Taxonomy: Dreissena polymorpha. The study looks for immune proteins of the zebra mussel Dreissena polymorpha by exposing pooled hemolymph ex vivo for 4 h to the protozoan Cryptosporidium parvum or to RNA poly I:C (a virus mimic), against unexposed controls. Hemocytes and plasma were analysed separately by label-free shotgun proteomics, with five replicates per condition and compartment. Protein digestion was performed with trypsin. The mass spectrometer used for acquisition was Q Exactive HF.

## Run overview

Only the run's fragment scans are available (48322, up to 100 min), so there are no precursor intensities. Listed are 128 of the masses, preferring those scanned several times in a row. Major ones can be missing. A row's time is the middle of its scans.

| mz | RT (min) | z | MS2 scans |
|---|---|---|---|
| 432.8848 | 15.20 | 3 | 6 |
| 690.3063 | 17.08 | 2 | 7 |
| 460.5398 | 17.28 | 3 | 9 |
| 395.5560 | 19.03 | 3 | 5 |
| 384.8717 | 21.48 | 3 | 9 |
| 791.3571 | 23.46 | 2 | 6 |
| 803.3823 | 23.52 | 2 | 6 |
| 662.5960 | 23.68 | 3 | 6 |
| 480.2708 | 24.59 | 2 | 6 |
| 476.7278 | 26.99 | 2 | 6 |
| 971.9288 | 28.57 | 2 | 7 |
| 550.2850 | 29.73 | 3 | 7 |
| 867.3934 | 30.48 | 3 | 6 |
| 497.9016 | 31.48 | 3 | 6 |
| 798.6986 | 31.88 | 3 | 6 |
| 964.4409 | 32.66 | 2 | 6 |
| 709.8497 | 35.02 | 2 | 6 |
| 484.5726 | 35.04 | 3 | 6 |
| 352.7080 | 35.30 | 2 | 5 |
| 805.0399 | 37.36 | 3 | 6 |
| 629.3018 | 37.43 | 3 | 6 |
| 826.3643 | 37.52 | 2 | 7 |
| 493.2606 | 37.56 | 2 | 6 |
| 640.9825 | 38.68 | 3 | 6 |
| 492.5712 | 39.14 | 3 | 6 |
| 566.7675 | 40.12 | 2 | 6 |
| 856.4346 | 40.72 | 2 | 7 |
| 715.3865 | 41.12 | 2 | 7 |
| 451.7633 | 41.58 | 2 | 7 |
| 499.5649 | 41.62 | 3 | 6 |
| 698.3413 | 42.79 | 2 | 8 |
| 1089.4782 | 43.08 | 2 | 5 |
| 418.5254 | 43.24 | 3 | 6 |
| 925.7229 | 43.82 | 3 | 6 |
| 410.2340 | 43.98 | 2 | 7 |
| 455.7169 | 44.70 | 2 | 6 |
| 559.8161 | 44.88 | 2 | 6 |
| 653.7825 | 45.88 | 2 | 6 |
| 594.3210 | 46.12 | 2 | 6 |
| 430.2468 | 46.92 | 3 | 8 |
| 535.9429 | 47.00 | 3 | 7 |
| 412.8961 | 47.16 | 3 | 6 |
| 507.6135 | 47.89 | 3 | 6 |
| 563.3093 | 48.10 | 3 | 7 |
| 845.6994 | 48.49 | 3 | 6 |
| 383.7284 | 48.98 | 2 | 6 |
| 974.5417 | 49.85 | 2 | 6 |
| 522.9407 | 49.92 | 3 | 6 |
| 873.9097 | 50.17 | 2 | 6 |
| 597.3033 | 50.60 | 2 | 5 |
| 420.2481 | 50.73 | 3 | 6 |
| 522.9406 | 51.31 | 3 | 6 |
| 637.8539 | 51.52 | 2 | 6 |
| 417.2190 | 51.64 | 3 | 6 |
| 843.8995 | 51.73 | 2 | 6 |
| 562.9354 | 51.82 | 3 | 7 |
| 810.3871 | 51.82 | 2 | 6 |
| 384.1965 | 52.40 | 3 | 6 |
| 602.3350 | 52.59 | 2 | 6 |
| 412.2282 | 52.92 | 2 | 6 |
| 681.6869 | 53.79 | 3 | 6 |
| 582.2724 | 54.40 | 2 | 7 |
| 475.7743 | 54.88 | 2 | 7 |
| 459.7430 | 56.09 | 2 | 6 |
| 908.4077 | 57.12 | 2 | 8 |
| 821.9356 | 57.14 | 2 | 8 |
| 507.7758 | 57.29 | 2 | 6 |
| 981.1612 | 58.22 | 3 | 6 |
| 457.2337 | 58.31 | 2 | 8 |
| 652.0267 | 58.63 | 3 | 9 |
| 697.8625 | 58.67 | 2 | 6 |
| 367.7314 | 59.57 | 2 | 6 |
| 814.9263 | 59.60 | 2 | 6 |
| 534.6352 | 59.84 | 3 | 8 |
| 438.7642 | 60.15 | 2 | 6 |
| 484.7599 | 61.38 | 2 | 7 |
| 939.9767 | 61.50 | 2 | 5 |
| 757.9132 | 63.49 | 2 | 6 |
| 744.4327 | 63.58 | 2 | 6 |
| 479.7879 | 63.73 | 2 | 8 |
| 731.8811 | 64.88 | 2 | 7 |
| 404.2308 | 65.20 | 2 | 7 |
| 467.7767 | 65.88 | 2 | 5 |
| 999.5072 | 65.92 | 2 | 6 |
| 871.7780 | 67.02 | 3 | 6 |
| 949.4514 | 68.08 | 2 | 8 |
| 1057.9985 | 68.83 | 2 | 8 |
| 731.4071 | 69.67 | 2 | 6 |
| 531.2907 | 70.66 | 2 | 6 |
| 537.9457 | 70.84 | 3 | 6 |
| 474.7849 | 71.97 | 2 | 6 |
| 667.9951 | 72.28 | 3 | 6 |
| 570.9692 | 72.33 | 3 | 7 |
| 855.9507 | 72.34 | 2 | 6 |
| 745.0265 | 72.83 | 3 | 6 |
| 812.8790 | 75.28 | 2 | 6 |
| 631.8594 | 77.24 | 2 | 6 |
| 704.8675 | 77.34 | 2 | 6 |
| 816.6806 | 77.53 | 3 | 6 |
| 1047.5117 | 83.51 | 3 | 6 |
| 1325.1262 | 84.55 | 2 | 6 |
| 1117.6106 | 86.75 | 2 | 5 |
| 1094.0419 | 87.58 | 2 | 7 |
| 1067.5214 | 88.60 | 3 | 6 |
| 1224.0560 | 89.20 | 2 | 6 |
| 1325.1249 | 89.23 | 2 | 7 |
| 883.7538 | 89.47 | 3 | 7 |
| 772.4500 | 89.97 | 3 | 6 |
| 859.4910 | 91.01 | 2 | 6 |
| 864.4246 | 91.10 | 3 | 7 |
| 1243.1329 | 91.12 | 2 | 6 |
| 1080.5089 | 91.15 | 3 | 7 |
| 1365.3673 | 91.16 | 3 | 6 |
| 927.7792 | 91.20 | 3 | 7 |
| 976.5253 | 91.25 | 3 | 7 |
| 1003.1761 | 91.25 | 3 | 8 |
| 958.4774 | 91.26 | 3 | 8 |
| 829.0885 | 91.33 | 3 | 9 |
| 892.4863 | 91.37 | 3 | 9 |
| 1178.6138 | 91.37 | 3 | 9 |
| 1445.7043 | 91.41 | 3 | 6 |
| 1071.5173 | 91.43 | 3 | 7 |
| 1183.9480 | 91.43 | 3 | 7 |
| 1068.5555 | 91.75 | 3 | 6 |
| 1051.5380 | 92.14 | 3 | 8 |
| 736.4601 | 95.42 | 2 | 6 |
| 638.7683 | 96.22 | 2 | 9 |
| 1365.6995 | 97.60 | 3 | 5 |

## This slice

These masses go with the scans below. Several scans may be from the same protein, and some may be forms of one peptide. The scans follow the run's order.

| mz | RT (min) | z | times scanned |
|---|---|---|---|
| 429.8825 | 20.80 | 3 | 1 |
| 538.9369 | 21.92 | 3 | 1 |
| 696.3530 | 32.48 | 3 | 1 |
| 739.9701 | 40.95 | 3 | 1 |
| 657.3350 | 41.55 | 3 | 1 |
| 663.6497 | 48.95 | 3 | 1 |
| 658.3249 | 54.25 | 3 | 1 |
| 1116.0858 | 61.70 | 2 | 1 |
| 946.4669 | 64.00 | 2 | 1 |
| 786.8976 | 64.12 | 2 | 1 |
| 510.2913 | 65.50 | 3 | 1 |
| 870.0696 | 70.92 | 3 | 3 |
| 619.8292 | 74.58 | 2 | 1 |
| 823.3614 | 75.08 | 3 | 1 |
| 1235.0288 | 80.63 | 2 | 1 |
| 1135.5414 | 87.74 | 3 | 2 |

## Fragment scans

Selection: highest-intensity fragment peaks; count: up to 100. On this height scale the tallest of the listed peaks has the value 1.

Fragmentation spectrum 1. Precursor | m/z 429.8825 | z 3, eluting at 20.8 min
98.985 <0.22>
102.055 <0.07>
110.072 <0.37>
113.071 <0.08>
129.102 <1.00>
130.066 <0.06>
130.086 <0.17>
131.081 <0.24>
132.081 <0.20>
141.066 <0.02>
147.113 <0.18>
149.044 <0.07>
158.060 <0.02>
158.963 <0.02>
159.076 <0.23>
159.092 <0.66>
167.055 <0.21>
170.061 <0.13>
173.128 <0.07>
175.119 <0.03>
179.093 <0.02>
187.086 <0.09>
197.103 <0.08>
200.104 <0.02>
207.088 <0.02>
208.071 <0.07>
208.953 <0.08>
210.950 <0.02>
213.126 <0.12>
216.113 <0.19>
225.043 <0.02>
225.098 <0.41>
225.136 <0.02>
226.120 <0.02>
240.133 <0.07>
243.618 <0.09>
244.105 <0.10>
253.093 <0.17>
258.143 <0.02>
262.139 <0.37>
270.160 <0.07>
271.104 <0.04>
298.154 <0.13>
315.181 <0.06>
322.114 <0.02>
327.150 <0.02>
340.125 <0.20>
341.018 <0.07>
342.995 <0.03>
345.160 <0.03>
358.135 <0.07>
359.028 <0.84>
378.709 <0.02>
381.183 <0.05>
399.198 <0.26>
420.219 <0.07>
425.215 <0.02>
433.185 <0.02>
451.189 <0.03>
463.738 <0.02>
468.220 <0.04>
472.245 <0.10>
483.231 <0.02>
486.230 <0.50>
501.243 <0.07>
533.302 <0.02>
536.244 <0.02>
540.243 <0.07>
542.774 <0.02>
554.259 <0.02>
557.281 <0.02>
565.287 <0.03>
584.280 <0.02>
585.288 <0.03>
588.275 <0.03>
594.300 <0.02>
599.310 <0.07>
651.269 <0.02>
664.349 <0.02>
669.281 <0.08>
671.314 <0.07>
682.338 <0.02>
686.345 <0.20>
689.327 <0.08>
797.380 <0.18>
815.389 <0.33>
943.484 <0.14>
Assignments: 129.102 y1-H2O; 159.092 imm(W); 486.230 y4; 225.098 internal SH; 262.139 y2; 110.072 imm(H); 815.389 y7; 399.198 y3; 131.081 a2; 159.076 b2; 340.125 internal SHD; 686.345 y6; 797.380 y7-H2O; 147.113 y1; 253.093 internal HD; 130.086 y1-NH3; 943.484 y8; 472.245 y8^2; 243.618 y4^2; 689.327 b6; 197.103 internal SH-CO; 671.314 b6-H2O; 599.310 y5; 240.133 internal KE-H2O; 501.243 internal GWKE; 102.055 imm(E); 315.181 internal WK; 468.220 y4-H2O; 585.288 y10-NH3^2; 565.287 y9^2; 141.066 b2-H2O; 584.280 b5-H2O; 200.104 y3^2; 425.215 internal SISH; 207.088 internal SH-H2O; 322.114 internal SHD-H2O; 258.143 internal KE
Peptide matches:
  TGWKESISHDK	99%

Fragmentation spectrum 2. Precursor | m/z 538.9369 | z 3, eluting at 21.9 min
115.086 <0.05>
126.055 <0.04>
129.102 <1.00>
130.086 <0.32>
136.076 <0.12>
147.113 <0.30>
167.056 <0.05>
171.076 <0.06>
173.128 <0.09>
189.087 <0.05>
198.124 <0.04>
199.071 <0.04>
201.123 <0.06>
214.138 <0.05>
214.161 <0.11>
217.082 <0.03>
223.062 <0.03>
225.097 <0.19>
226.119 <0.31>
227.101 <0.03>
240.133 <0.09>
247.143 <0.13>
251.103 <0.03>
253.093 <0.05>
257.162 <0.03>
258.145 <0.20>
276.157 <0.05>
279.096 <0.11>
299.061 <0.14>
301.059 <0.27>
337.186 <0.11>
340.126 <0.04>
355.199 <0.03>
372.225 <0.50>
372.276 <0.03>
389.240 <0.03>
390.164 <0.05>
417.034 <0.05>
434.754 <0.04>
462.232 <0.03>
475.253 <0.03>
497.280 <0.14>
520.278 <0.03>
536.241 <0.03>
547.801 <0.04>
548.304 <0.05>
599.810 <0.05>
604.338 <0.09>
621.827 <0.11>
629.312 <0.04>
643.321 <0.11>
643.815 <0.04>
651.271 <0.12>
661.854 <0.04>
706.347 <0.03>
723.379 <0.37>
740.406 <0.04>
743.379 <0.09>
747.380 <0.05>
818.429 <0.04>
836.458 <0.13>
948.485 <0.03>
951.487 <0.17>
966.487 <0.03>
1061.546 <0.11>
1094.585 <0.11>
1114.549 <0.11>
Assignments: 129.102 y1-H2O; 130.086 y1-NH3; 147.113 y1; 258.145 y2-H2O; 651.271 b6-H2O; 643.321 y11^2; 1061.546 y9; 743.379 y13^2; 189.087 a2; 276.157 y2; 599.810 y10^2; 747.380 y6; 199.071 b2-H2O; 340.126 internal SHD; 818.429 y7; 629.312 y5-NH3; 536.241 b5-H2O; 217.082 b2; 389.240 y3
Peptide matches:
  ESISHDKATQELEK	99%

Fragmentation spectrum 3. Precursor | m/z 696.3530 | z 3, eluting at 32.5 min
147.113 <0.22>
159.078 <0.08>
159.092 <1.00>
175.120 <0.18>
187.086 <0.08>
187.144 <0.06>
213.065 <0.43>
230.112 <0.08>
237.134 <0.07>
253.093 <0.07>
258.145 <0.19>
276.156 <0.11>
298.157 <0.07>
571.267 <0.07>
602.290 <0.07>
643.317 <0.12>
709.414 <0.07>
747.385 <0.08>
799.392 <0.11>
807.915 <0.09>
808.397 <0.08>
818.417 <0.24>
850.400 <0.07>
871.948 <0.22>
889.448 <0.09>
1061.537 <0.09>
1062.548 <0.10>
Compared with scan 2, this peptide measures about 472.25 Da heavier. Recurring here: scan 2's y1, y2, y6, y7, y9 and y11^2.
Assignments: 159.092 imm(W); 818.417 y7; 871.948 y15^2; 147.113 y1; 258.145 y2-H2O; 643.317 y11^2; 276.156 y2; 799.392 y14-NH3^2; 1062.548 y9 M+1; 1061.537 y9; 889.448 b8; 807.915 y14^2; 747.385 y6; 159.078 b2; 230.112 internal TQ; 571.267 b10^2; 602.290 b5; 253.093 internal HD
Peptide matches:
  TGWKESISHDKATQELEK	99%

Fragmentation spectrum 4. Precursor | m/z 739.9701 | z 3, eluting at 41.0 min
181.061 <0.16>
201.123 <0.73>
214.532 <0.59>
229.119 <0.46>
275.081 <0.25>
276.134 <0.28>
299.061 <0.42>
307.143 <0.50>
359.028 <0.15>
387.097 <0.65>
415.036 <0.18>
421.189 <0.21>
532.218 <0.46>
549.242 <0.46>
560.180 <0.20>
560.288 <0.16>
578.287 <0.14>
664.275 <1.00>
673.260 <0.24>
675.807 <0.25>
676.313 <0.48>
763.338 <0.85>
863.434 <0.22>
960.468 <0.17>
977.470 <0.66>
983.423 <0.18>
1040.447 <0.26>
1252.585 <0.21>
Assignments: 664.275 y5; 763.338 y6; 201.123 internal SI; 387.097 b3-NH3; 307.143 y2; 549.242 y4; 532.218 y4-NH3; 1040.447 y9; 275.081 internal C[+57.0215]N; 673.260 b6-H2O; 421.189 y3; 560.180 b5-H2O; 983.423 y8
Peptide matches:
  QC[+57.0215]DSSIVC[+57.0215]NNGGYVDQNC[+57.0215]K	90%

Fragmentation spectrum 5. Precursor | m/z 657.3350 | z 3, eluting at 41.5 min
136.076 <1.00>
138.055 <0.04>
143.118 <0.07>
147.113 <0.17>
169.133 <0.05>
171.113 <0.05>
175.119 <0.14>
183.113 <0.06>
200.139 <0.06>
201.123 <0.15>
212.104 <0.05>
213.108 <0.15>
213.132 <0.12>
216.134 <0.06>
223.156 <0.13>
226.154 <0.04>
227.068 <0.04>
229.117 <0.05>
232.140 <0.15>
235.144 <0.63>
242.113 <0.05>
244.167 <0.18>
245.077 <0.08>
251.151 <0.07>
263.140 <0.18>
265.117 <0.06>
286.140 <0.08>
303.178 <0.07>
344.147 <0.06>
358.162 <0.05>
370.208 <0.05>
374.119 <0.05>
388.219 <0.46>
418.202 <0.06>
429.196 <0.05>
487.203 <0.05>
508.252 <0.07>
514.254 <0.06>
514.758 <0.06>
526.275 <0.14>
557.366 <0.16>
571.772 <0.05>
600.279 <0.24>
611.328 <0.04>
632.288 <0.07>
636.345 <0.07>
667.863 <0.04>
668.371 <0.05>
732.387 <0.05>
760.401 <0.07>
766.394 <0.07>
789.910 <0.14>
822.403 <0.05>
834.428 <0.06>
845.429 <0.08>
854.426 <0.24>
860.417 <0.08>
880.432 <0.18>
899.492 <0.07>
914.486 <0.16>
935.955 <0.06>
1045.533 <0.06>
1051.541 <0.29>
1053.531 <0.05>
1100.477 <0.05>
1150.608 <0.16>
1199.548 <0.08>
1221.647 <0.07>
Assignments: 136.076 imm(Y); 235.144 a2; 388.219 y4; 1051.541 y9; 854.426 y15^2; 263.140 b2; 147.113 y1; 1150.608 y10; 914.486 y8; 789.910 y14^2; 526.275 y9^2; 860.417 b15-NH3^2; 245.077 internal ED; 845.429 y15-H2O^2; 143.118 internal AV-CO; 251.151 y5^2; 1221.647 y11; 935.955 y16^2; 216.134 y2-H2O; 370.208 y4-H2O; 429.196 internal DELA; 171.113 internal AV; 358.162 internal DEL; 242.113 internal PGS; 374.119 internal EDE; 732.387 y13^2; 487.203 internal EDEL; 227.068 internal ED-H2O; 611.328 y11^2; 667.863 y12^2
Peptide matches:
  VYEDELAVHC[+57.0215]RPIPGSK	99%

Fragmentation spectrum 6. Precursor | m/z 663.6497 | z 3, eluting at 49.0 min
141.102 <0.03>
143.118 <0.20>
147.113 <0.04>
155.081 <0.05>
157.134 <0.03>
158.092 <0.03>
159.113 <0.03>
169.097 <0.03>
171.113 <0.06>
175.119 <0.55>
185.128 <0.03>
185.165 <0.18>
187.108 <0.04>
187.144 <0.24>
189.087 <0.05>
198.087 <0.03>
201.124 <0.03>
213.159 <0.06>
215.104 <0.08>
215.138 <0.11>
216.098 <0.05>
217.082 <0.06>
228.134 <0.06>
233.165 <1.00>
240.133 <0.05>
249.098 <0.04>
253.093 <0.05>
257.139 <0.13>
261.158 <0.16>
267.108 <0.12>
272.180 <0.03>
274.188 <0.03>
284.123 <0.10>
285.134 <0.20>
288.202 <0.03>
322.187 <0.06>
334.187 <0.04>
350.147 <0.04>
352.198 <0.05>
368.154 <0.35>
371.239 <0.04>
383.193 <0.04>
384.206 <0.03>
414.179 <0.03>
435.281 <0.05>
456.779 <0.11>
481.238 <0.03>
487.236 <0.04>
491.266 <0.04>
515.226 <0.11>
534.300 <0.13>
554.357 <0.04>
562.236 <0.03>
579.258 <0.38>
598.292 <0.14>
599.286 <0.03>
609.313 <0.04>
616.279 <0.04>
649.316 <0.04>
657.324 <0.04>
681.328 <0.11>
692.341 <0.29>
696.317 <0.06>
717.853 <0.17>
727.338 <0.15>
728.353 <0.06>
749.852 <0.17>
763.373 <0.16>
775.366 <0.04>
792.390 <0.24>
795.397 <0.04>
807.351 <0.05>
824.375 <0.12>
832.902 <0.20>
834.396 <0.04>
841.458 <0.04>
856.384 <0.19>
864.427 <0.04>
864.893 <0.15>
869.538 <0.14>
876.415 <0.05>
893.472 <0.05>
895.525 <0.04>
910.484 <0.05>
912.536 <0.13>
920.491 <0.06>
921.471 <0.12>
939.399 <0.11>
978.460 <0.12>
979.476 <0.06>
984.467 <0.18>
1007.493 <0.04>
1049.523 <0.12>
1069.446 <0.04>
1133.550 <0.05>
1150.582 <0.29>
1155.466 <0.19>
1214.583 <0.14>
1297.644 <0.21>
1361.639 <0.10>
Assignments: 233.165 a2; 175.119 y1; 368.154 internal TEH; 856.384 y6; 984.467 y7; 749.852 y11^2; 717.853 y11-CH4SO^2; 261.158 b2; 864.893 y13^2; 727.338 y5; 1214.583 y9; 598.292 y4; 534.300 y4-CH4SO; 1049.523 y8-CH4SO; 681.328 y10^2; 1361.639 y10; 696.317 b11^2; 1133.550 b9; 876.415 b7; 775.366 b6; 371.239 y3-CH4SO; 599.286 y9-NH3^2; 481.238 internal ITEH; 288.202 y2; 158.092 y1-NH3
Peptide matches:
  FITEHFTEKEEYM[+15.9949]IR	99%

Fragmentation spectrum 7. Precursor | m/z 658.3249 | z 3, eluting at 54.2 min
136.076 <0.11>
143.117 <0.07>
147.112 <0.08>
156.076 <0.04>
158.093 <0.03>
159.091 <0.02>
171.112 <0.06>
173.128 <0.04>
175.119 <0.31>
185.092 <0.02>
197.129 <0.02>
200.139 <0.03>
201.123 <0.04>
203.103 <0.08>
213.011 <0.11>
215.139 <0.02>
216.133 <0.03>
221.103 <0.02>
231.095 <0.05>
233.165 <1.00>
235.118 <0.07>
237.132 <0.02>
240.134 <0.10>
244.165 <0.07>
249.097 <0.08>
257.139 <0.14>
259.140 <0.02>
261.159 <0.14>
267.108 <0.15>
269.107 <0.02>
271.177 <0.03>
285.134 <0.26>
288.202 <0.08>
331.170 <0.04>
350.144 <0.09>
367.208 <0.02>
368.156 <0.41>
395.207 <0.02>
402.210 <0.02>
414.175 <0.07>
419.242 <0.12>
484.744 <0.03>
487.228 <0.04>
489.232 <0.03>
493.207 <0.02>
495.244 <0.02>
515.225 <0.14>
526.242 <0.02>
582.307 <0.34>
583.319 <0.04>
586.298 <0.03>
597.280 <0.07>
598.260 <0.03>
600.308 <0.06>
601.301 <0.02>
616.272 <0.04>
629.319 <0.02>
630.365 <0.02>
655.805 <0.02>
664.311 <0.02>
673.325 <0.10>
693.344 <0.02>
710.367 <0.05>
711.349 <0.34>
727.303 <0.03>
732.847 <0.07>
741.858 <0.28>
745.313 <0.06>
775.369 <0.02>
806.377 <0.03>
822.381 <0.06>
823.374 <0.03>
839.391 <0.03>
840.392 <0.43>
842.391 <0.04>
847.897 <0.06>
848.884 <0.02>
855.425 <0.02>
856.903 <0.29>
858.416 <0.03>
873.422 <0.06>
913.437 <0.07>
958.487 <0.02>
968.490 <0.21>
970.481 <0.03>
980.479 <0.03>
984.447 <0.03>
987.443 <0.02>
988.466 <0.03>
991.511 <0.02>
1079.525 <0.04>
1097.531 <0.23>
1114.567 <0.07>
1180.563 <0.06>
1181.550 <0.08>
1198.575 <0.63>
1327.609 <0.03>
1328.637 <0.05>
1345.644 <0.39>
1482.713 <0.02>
Compared with scan 6, the neutral mass is about 15.97 Da lighter. Recurring here: scan 6's b2, b6, y1 and y2. Shifted by that mass: that scan's y4 to 582.307, y5 to 711.349, y6 to 840.392, y7 to 968.490, y10 to 1345.644.
Assignments: 233.165 a2; 1198.575 y9; 840.392 y6; 368.156 internal TEH; 1345.644 y10; 711.349 y5; 582.307 y4; 175.119 y1; 856.903 y13^2; 741.858 y11^2; 285.134 internal HF; 1097.531 y8; 968.490 y7; 267.108 internal EH; 515.225 internal TEHF; 257.139 internal HF-CO; 261.159 b2; 419.242 y3; 136.076 imm(Y); 673.325 y10^2; 350.144 internal TEH-H2O; 249.097 internal EH-H2O; 1181.550 y9-NH3; 288.202 y2; 913.437 y14^2; 732.847 y11-H2O^2; 414.175 internal EHF; 1180.563 y9-H2O; 822.381 y6-H2O; 847.897 y13-H2O^2; 1079.525 y8-H2O; 271.177 y2-NH3; 484.744 y7^2; 858.416 b7-H2O; 806.377 y12^2; 823.374 y6-NH3; 158.093 y1-NH3; 987.443 b8-H2O; 197.129 internal IT-H2O; 693.344 y5-H2O; 1482.713 y11; 775.369 b6; 215.139 internal IT; 402.210 y3-NH3; 664.311 y10-H2O^2
Peptide matches:
  FITEHFTEKEEYMIR	90%

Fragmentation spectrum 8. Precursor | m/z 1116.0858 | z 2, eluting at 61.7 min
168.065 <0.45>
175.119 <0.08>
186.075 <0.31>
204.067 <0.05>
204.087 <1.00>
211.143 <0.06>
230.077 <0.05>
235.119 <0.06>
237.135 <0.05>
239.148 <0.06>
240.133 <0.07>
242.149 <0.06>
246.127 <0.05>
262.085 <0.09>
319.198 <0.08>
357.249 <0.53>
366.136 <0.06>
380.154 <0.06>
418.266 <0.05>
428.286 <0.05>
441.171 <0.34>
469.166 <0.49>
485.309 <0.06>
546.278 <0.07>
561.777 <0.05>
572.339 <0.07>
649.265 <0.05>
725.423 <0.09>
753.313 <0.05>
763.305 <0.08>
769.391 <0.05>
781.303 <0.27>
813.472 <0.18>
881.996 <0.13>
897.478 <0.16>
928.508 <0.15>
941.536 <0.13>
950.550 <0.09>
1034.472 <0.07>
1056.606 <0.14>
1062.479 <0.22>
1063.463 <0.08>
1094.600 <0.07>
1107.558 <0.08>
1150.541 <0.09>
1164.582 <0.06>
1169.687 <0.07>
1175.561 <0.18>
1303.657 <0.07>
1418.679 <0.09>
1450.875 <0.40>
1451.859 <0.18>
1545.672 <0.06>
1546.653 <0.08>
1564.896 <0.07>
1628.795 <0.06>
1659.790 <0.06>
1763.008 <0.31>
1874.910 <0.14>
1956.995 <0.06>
Assignments: 357.249 y3; 469.166 b4; 1450.875 y14; 441.171 a4; 1763.008 y17; 781.303 b7; 1062.479 b10; 1175.561 b11; 813.472 y8; 928.508 y9; 1874.910 b18; 1056.606 y10; 881.996 y17^2; 941.536 y18-H2O^2; 1418.679 b13; 950.550 y18^2; 763.305 b7-H2O; 1107.558 precursor-NH3^2; 1564.896 y15; 1169.687 y11; 1303.657 b12; 572.339 y6; 485.309 y5; 235.119 internal HP; 242.149 internal IQ; 211.143 internal PL; 428.286 y4; 753.313 a7; 649.265 b6-H2O
Peptide matches:
  [+42.0106]-SSDHPTNPALLKDIQSGAPLK	99%

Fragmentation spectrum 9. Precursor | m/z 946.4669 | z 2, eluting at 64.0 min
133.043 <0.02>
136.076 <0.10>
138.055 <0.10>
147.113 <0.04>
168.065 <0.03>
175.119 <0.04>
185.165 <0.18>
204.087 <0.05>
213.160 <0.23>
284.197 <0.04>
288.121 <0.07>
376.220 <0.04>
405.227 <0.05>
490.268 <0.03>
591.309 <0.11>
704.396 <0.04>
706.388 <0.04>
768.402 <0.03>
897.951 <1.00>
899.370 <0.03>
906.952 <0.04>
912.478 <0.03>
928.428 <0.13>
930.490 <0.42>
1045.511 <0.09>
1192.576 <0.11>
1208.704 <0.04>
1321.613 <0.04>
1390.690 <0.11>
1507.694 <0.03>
Assignments: 930.490 y9; 213.160 b2; 185.165 a2; 1192.576 y11; 591.309 y6; 1045.511 y10; 288.121 internal ATD; 704.396 y7; 284.197 b3; 376.220 y4; 1321.613 y12; 147.113 y1; 912.478 y9-H2O; 1507.694 y14; 490.268 y5
Peptide matches:
  VIATDAEFDPELTNAGTK	99%

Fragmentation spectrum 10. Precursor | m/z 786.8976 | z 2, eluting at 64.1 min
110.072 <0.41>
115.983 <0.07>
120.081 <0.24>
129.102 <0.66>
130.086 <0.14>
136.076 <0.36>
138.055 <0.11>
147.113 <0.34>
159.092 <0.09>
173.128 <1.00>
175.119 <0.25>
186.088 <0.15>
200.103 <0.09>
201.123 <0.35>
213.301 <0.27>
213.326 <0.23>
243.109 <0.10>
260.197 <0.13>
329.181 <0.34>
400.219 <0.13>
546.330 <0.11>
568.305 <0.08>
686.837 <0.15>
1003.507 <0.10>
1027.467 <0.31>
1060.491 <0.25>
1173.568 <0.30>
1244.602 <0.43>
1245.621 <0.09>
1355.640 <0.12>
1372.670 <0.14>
Assignments: 173.128 a2; 129.102 y1-H2O; 1244.602 y11; 201.123 b2; 147.113 y1; 329.181 b3; 1027.467 b9; 1173.568 y10; 1060.491 y9; 120.081 imm(F); 686.837 y12^2; 1372.670 y12; 130.086 y1-NH3; 260.197 y2; 400.219 b4; 1355.640 y12-NH3; 546.330 y5; 200.103 internal QA
Peptide matches:
  TVQAIETFDASQLK and a sodium ion in place of a proton (+21.982 Da), position not fixed by the fragments	90%

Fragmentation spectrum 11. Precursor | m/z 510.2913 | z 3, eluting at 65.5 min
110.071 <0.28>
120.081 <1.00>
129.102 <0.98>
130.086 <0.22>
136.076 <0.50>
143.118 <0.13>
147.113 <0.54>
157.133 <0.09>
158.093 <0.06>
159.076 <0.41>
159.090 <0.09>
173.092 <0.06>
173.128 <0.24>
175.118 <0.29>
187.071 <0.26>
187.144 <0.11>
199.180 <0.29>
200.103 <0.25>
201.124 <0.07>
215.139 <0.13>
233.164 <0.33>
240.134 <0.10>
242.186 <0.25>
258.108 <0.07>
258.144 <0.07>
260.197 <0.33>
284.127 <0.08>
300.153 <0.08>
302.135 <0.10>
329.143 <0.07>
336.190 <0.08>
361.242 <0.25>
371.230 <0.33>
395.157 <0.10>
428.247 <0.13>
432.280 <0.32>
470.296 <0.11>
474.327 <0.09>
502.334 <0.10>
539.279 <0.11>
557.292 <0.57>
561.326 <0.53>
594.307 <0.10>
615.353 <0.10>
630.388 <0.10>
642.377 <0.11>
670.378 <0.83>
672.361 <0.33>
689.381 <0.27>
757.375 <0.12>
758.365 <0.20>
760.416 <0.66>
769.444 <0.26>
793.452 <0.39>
Assignments: 129.102 y1-H2O; 670.378 b6; 760.416 y7; 557.292 b5; 147.113 y1; 561.326 y5; 159.076 a2; 672.361 y6-NH3; 260.197 y2; 371.230 internal LKE; 432.280 y4; 689.381 y6; 769.444 b7; 187.071 b2; 361.242 y3; 200.103 internal AQ; 242.186 y2-H2O; 130.086 y1-NH3; 215.139 internal TL; 428.247 b4; 642.377 a6; 187.144 internal TL-CO; 470.296 internal KEIV; 539.279 b5-H2O; 240.134 internal KE-H2O; 302.135 internal EAT; 615.353 y11^2; 300.153 b3; 336.190 y6-H2O^2; 258.144 internal KE; 258.108 internal QE; 329.143 internal AQE; 173.092 internal AT
Peptide matches:
  DALKEIVAQEATLK	99%

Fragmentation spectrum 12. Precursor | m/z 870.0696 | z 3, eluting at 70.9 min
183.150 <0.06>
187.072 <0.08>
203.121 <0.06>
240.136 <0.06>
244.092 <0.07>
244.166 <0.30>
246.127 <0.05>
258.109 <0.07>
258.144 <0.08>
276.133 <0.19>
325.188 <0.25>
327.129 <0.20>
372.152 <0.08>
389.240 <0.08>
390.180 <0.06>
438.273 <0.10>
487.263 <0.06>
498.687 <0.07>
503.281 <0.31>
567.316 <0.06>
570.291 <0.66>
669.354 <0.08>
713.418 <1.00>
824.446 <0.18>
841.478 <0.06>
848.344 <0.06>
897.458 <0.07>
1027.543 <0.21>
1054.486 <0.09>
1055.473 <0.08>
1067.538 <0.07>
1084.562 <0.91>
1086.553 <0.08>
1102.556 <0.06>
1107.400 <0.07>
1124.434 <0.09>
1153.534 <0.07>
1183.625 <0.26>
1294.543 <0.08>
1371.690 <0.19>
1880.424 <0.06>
Assignments: 713.418 y6; 1084.562 y10; 503.281 y4; 1183.625 y11; 325.188 internal PLN; 1027.543 y9; 276.133 b2; 1371.690 y13; 824.446 y7-NH3; 438.273 internal PLNL; 1124.434 b10; 1294.543 b12; 258.144 y2-H2O; 187.072 internal GE; 389.240 y3; 372.152 internal GGEQ; 1067.538 y10-NH3; 258.109 internal EQ; 244.092 internal GGE; 1107.400 b10-NH3; 567.316 internal PLNLE; 390.180 b3; 841.478 y7
Peptide matches:
  FQNGMGC[+57.0215]NSQLGMVGGEQPLNLEK	99%

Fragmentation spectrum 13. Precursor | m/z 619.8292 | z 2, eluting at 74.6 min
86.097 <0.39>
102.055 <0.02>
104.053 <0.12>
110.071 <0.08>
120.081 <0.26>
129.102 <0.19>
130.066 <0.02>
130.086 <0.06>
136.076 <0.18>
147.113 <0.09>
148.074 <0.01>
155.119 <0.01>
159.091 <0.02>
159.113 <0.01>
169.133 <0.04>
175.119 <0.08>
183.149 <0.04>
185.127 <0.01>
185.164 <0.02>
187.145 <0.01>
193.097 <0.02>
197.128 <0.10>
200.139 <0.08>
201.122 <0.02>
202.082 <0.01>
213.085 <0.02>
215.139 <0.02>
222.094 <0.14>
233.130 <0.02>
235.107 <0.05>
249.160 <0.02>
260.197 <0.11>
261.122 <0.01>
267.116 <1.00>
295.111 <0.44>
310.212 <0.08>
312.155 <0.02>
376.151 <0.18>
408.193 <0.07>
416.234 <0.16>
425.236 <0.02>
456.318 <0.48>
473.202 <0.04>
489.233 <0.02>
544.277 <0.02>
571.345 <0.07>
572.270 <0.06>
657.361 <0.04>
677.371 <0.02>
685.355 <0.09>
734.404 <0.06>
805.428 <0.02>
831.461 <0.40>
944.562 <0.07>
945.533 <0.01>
Assignments: 267.116 a2; 456.318 y4; 295.111 b2; 831.461 y7; 86.097 imm(L/I); 129.102 y1-H2O; 136.076 imm(Y); 376.151 internal PYD; 416.234 y7^2; 104.053 imm(M); 260.197 y2; 197.128 internal PV; 685.355 internal PYDPVL; 147.113 y1; 310.212 internal PVL; 408.193 b3; 571.345 y5; 572.270 internal PYDPV; 734.404 y6; 130.086 y1-NH3; 473.202 internal PYDP; 169.133 internal PV-CO; 233.130 internal PY-CO; 489.233 internal LPYD; 312.155 internal DPV; 213.085 internal DP; 425.236 internal DPVL; 261.122 internal PY
Peptide matches:
  MYLPYDPVLK	99%

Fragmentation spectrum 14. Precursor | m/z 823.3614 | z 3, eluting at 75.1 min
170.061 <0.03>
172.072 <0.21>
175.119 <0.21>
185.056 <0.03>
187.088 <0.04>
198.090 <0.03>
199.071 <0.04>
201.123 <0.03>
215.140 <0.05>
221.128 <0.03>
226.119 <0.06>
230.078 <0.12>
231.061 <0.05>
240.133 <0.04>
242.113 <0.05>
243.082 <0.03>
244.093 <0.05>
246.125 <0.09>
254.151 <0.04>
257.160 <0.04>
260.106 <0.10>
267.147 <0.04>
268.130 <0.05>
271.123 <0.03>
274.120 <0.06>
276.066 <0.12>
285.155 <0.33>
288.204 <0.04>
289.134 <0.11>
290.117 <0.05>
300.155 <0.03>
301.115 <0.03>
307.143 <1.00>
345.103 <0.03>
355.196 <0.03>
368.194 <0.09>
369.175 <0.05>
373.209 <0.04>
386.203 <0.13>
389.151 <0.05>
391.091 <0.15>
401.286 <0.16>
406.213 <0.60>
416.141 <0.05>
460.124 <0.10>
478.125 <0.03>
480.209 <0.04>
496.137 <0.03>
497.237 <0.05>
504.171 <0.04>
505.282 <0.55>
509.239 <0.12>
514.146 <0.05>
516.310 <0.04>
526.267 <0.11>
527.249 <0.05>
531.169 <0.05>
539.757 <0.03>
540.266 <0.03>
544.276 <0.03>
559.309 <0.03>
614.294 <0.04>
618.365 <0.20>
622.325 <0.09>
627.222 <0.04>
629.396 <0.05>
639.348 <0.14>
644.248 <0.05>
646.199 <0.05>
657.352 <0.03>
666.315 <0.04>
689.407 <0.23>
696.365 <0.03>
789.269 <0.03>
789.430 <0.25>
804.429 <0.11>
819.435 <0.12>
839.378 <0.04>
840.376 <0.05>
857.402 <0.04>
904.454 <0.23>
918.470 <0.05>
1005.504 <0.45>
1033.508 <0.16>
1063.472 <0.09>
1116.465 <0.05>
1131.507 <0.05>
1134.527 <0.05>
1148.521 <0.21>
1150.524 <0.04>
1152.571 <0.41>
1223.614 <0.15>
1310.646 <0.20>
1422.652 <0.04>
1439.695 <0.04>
Assignments: 307.143 y2; 406.213 y3; 505.282 y4; 285.155 b3; 689.407 y6; 172.072 b2; 1148.521 y10; 618.365 y5; 1033.508 y9; 391.091 internal C[+57.0215]DD; 639.348 b7-H2O; 386.203 b4; 230.078 internal DN; 276.066 internal C[+57.0215]D; 526.267 b6-H2O; 289.134 y2-H2O; 804.429 y7; 260.106 internal VC[+57.0215]; 368.194 b4-H2O; 246.125 internal IC[+57.0215]-CO; 274.120 internal IC[+57.0215]; 918.470 y8; 369.175 b4-NH3; 416.141 internal DNDA; 268.130 b3-NH3; 215.140 internal LT; 389.151 internal IC[+57.0215]D; 290.117 y2-NH3; 1116.465 b11-H2O; 527.249 b6-NH3; 1131.507 y10-NH3; 231.061 internal DD; 257.160 a3; 373.209 internal LTGT; 267.147 b3-H2O; 504.171 internal DDSW; 657.352 b7; 478.125 internal C[+57.0215]DDS; 345.103 internal DDN; 544.276 b6; 300.155 internal DAI; 301.115 internal NDA
Peptide matches:
  NGLTGTIC[+57.0215]DDSWDDNDAIVVC[+57.0215]K	99%

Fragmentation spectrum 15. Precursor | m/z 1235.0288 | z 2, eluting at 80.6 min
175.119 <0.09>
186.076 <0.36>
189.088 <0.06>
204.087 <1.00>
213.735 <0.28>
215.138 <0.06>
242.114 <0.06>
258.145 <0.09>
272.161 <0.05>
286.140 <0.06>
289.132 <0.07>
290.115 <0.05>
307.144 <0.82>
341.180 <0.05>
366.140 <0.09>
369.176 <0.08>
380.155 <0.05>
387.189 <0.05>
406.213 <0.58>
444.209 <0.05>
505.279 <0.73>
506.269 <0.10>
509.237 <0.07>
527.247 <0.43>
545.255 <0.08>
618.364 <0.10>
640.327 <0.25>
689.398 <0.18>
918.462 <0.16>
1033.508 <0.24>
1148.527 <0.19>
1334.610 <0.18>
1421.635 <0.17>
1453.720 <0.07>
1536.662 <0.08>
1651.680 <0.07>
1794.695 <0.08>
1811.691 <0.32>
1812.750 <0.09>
Relative to scan 14, this peptide measures about 0.98 Da heavier. Shared peaks include that scan's y2, y3, y4, y5, y6, y8, y9 and y10. Moved by the same mass: scan 14's b3 to 286.140, b4 to 387.189, b6 to 545.255.
Assignments: 307.144 y2; 505.279 y4; 406.213 y3; 527.247 b6-H2O; 640.327 b7-H2O; 1033.508 y9; 1148.527 y10; 689.398 y6; 1334.610 y11; 1421.635 y12; 918.462 y8; 618.364 y5; 258.145 a3; 1536.662 y13; 369.176 b4-H2O; 545.255 b6; 1794.695 y15-NH3; 289.132 y2-H2O; 1651.680 y14; 215.138 internal LT; 286.140 b3; 444.209 b5; 272.161 internal GLT; 387.189 b4; 290.115 y2-NH3
Peptide matches:
  N[+0.9840]GLTGTIC[+57.0215]DDSWDDNDAIVVC[+57.0215]K	98%

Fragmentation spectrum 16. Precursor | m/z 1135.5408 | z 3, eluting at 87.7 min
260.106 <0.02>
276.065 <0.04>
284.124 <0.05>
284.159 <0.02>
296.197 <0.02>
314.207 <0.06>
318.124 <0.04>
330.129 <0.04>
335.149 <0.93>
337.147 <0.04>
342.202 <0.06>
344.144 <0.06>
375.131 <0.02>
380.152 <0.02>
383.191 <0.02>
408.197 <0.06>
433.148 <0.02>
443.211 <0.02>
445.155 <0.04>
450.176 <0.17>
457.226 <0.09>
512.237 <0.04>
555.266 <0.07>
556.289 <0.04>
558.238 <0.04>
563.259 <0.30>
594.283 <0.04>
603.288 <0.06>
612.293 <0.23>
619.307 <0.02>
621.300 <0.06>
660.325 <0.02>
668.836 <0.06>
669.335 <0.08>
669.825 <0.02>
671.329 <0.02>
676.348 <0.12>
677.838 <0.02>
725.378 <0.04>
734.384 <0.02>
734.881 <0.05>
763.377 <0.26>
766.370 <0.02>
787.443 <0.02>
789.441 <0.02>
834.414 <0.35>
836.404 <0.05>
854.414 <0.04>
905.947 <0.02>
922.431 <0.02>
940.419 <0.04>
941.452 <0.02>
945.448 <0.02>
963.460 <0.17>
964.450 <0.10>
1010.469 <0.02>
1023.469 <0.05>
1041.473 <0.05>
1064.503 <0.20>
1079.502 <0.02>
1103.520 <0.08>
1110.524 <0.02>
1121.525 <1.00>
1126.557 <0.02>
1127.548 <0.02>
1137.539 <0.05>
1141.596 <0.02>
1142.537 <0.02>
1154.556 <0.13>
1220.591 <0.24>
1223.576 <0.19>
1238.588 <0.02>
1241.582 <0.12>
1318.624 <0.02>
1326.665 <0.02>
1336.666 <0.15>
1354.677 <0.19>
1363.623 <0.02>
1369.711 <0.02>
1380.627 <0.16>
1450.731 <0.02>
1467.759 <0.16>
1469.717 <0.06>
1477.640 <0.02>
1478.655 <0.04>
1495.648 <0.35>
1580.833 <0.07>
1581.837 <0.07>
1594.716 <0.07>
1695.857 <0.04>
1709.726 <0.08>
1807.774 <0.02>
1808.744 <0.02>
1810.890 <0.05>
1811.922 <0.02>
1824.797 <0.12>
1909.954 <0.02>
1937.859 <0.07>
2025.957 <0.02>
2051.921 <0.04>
Assignments: no assignments
Peptide matches: unidentified

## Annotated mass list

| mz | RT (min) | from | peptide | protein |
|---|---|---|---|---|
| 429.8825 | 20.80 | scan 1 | TGWKESISHDK | Thymosin beta (A0A9D4KH13) |
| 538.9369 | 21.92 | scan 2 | ESISHDKATQELEK | Thymosin beta (A0A9D4KH13) |
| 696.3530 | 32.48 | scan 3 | TGWKESISHDKATQELEK | Thymosin beta (A0A9D4KH13) |
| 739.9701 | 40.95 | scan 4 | QC[+57.0215]DSSIVC[+57.0215]NNGGYVDQNC[+57.0215]K | Metalloendopeptidase (A0A9D4FVU7) |
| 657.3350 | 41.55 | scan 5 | VYEDELAVHC[+57.0215]RPIPGSK | Protein-glucosylgalactosylhydroxylysine glucosidase (A0A9D4L912) |
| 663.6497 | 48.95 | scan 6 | FITEHFTEKEEYM[+15.9949]IR | Metalloendopeptidase (A0A9D4FVU7) |
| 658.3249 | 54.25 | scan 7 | FITEHFTEKEEYMIR | Metalloendopeptidase (A0A9D4FVU7) |
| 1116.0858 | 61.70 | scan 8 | [+42.0106]-SSDHPTNPALLKDIQSGAPLK | Thymosin beta (A0A9D4KH13) |
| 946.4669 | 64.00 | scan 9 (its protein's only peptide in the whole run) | VIATDAEFDPELTNAGTK | Thioredoxin-like protein 1 (A0A9D4RLV6) (rests on one peptide) |
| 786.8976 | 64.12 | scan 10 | TVQAIETFDASQLK with a sodium ion in place of a proton (+21.982 Da); the site is not settled | Thymosin beta (A0A9D4KH13) |
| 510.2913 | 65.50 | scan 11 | DALKEIVAQEATLK | Thymosin beta (A0A9D4KH13) |
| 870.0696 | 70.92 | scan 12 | FQNGMGC[+57.0215]NSQLGMVGGEQPLNLEK | Metalloendopeptidase (A0A9D4FVU7) |
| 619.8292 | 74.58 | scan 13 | MYLPYDPVLK | Protein-glucosylgalactosylhydroxylysine glucosidase (A0A9D4L912) |
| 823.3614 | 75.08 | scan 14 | NGLTGTIC[+57.0215]DDSWDDNDAIVVC[+57.0215]K | SRCR domain-containing protein (A0A9D4LTW9) |
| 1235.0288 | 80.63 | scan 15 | N[+0.9840]GLTGTIC[+57.0215]DDSWDDNDAIVVC[+57.0215]K | SRCR domain-containing protein (A0A9D4LTW9) |
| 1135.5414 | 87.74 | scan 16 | no label | - |

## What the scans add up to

- Scans 1, 2, 3, 8, 10 and 11: 6 peptides of Thymosin beta (DPMN_113171, A0A9D4KH13). These scans cover residues 2-22, 43-56, 64-81 and 134-147 of its 182 residues.
- Scans 4, 6, 7 and 12: 3 peptides of Metalloendopeptidase (DPMN_132826, A0A9D4FVU7). These scans cover residues 140-154, 181-204 and 324-342 of its 758 residues.
- Scans 5 and 13: 2 peptides of Protein-glucosylgalactosylhydroxylysine glucosidase (DPMN_096779, A0A9D4L912). These scans cover residues 512-521 and 641-657 of its 742 residues.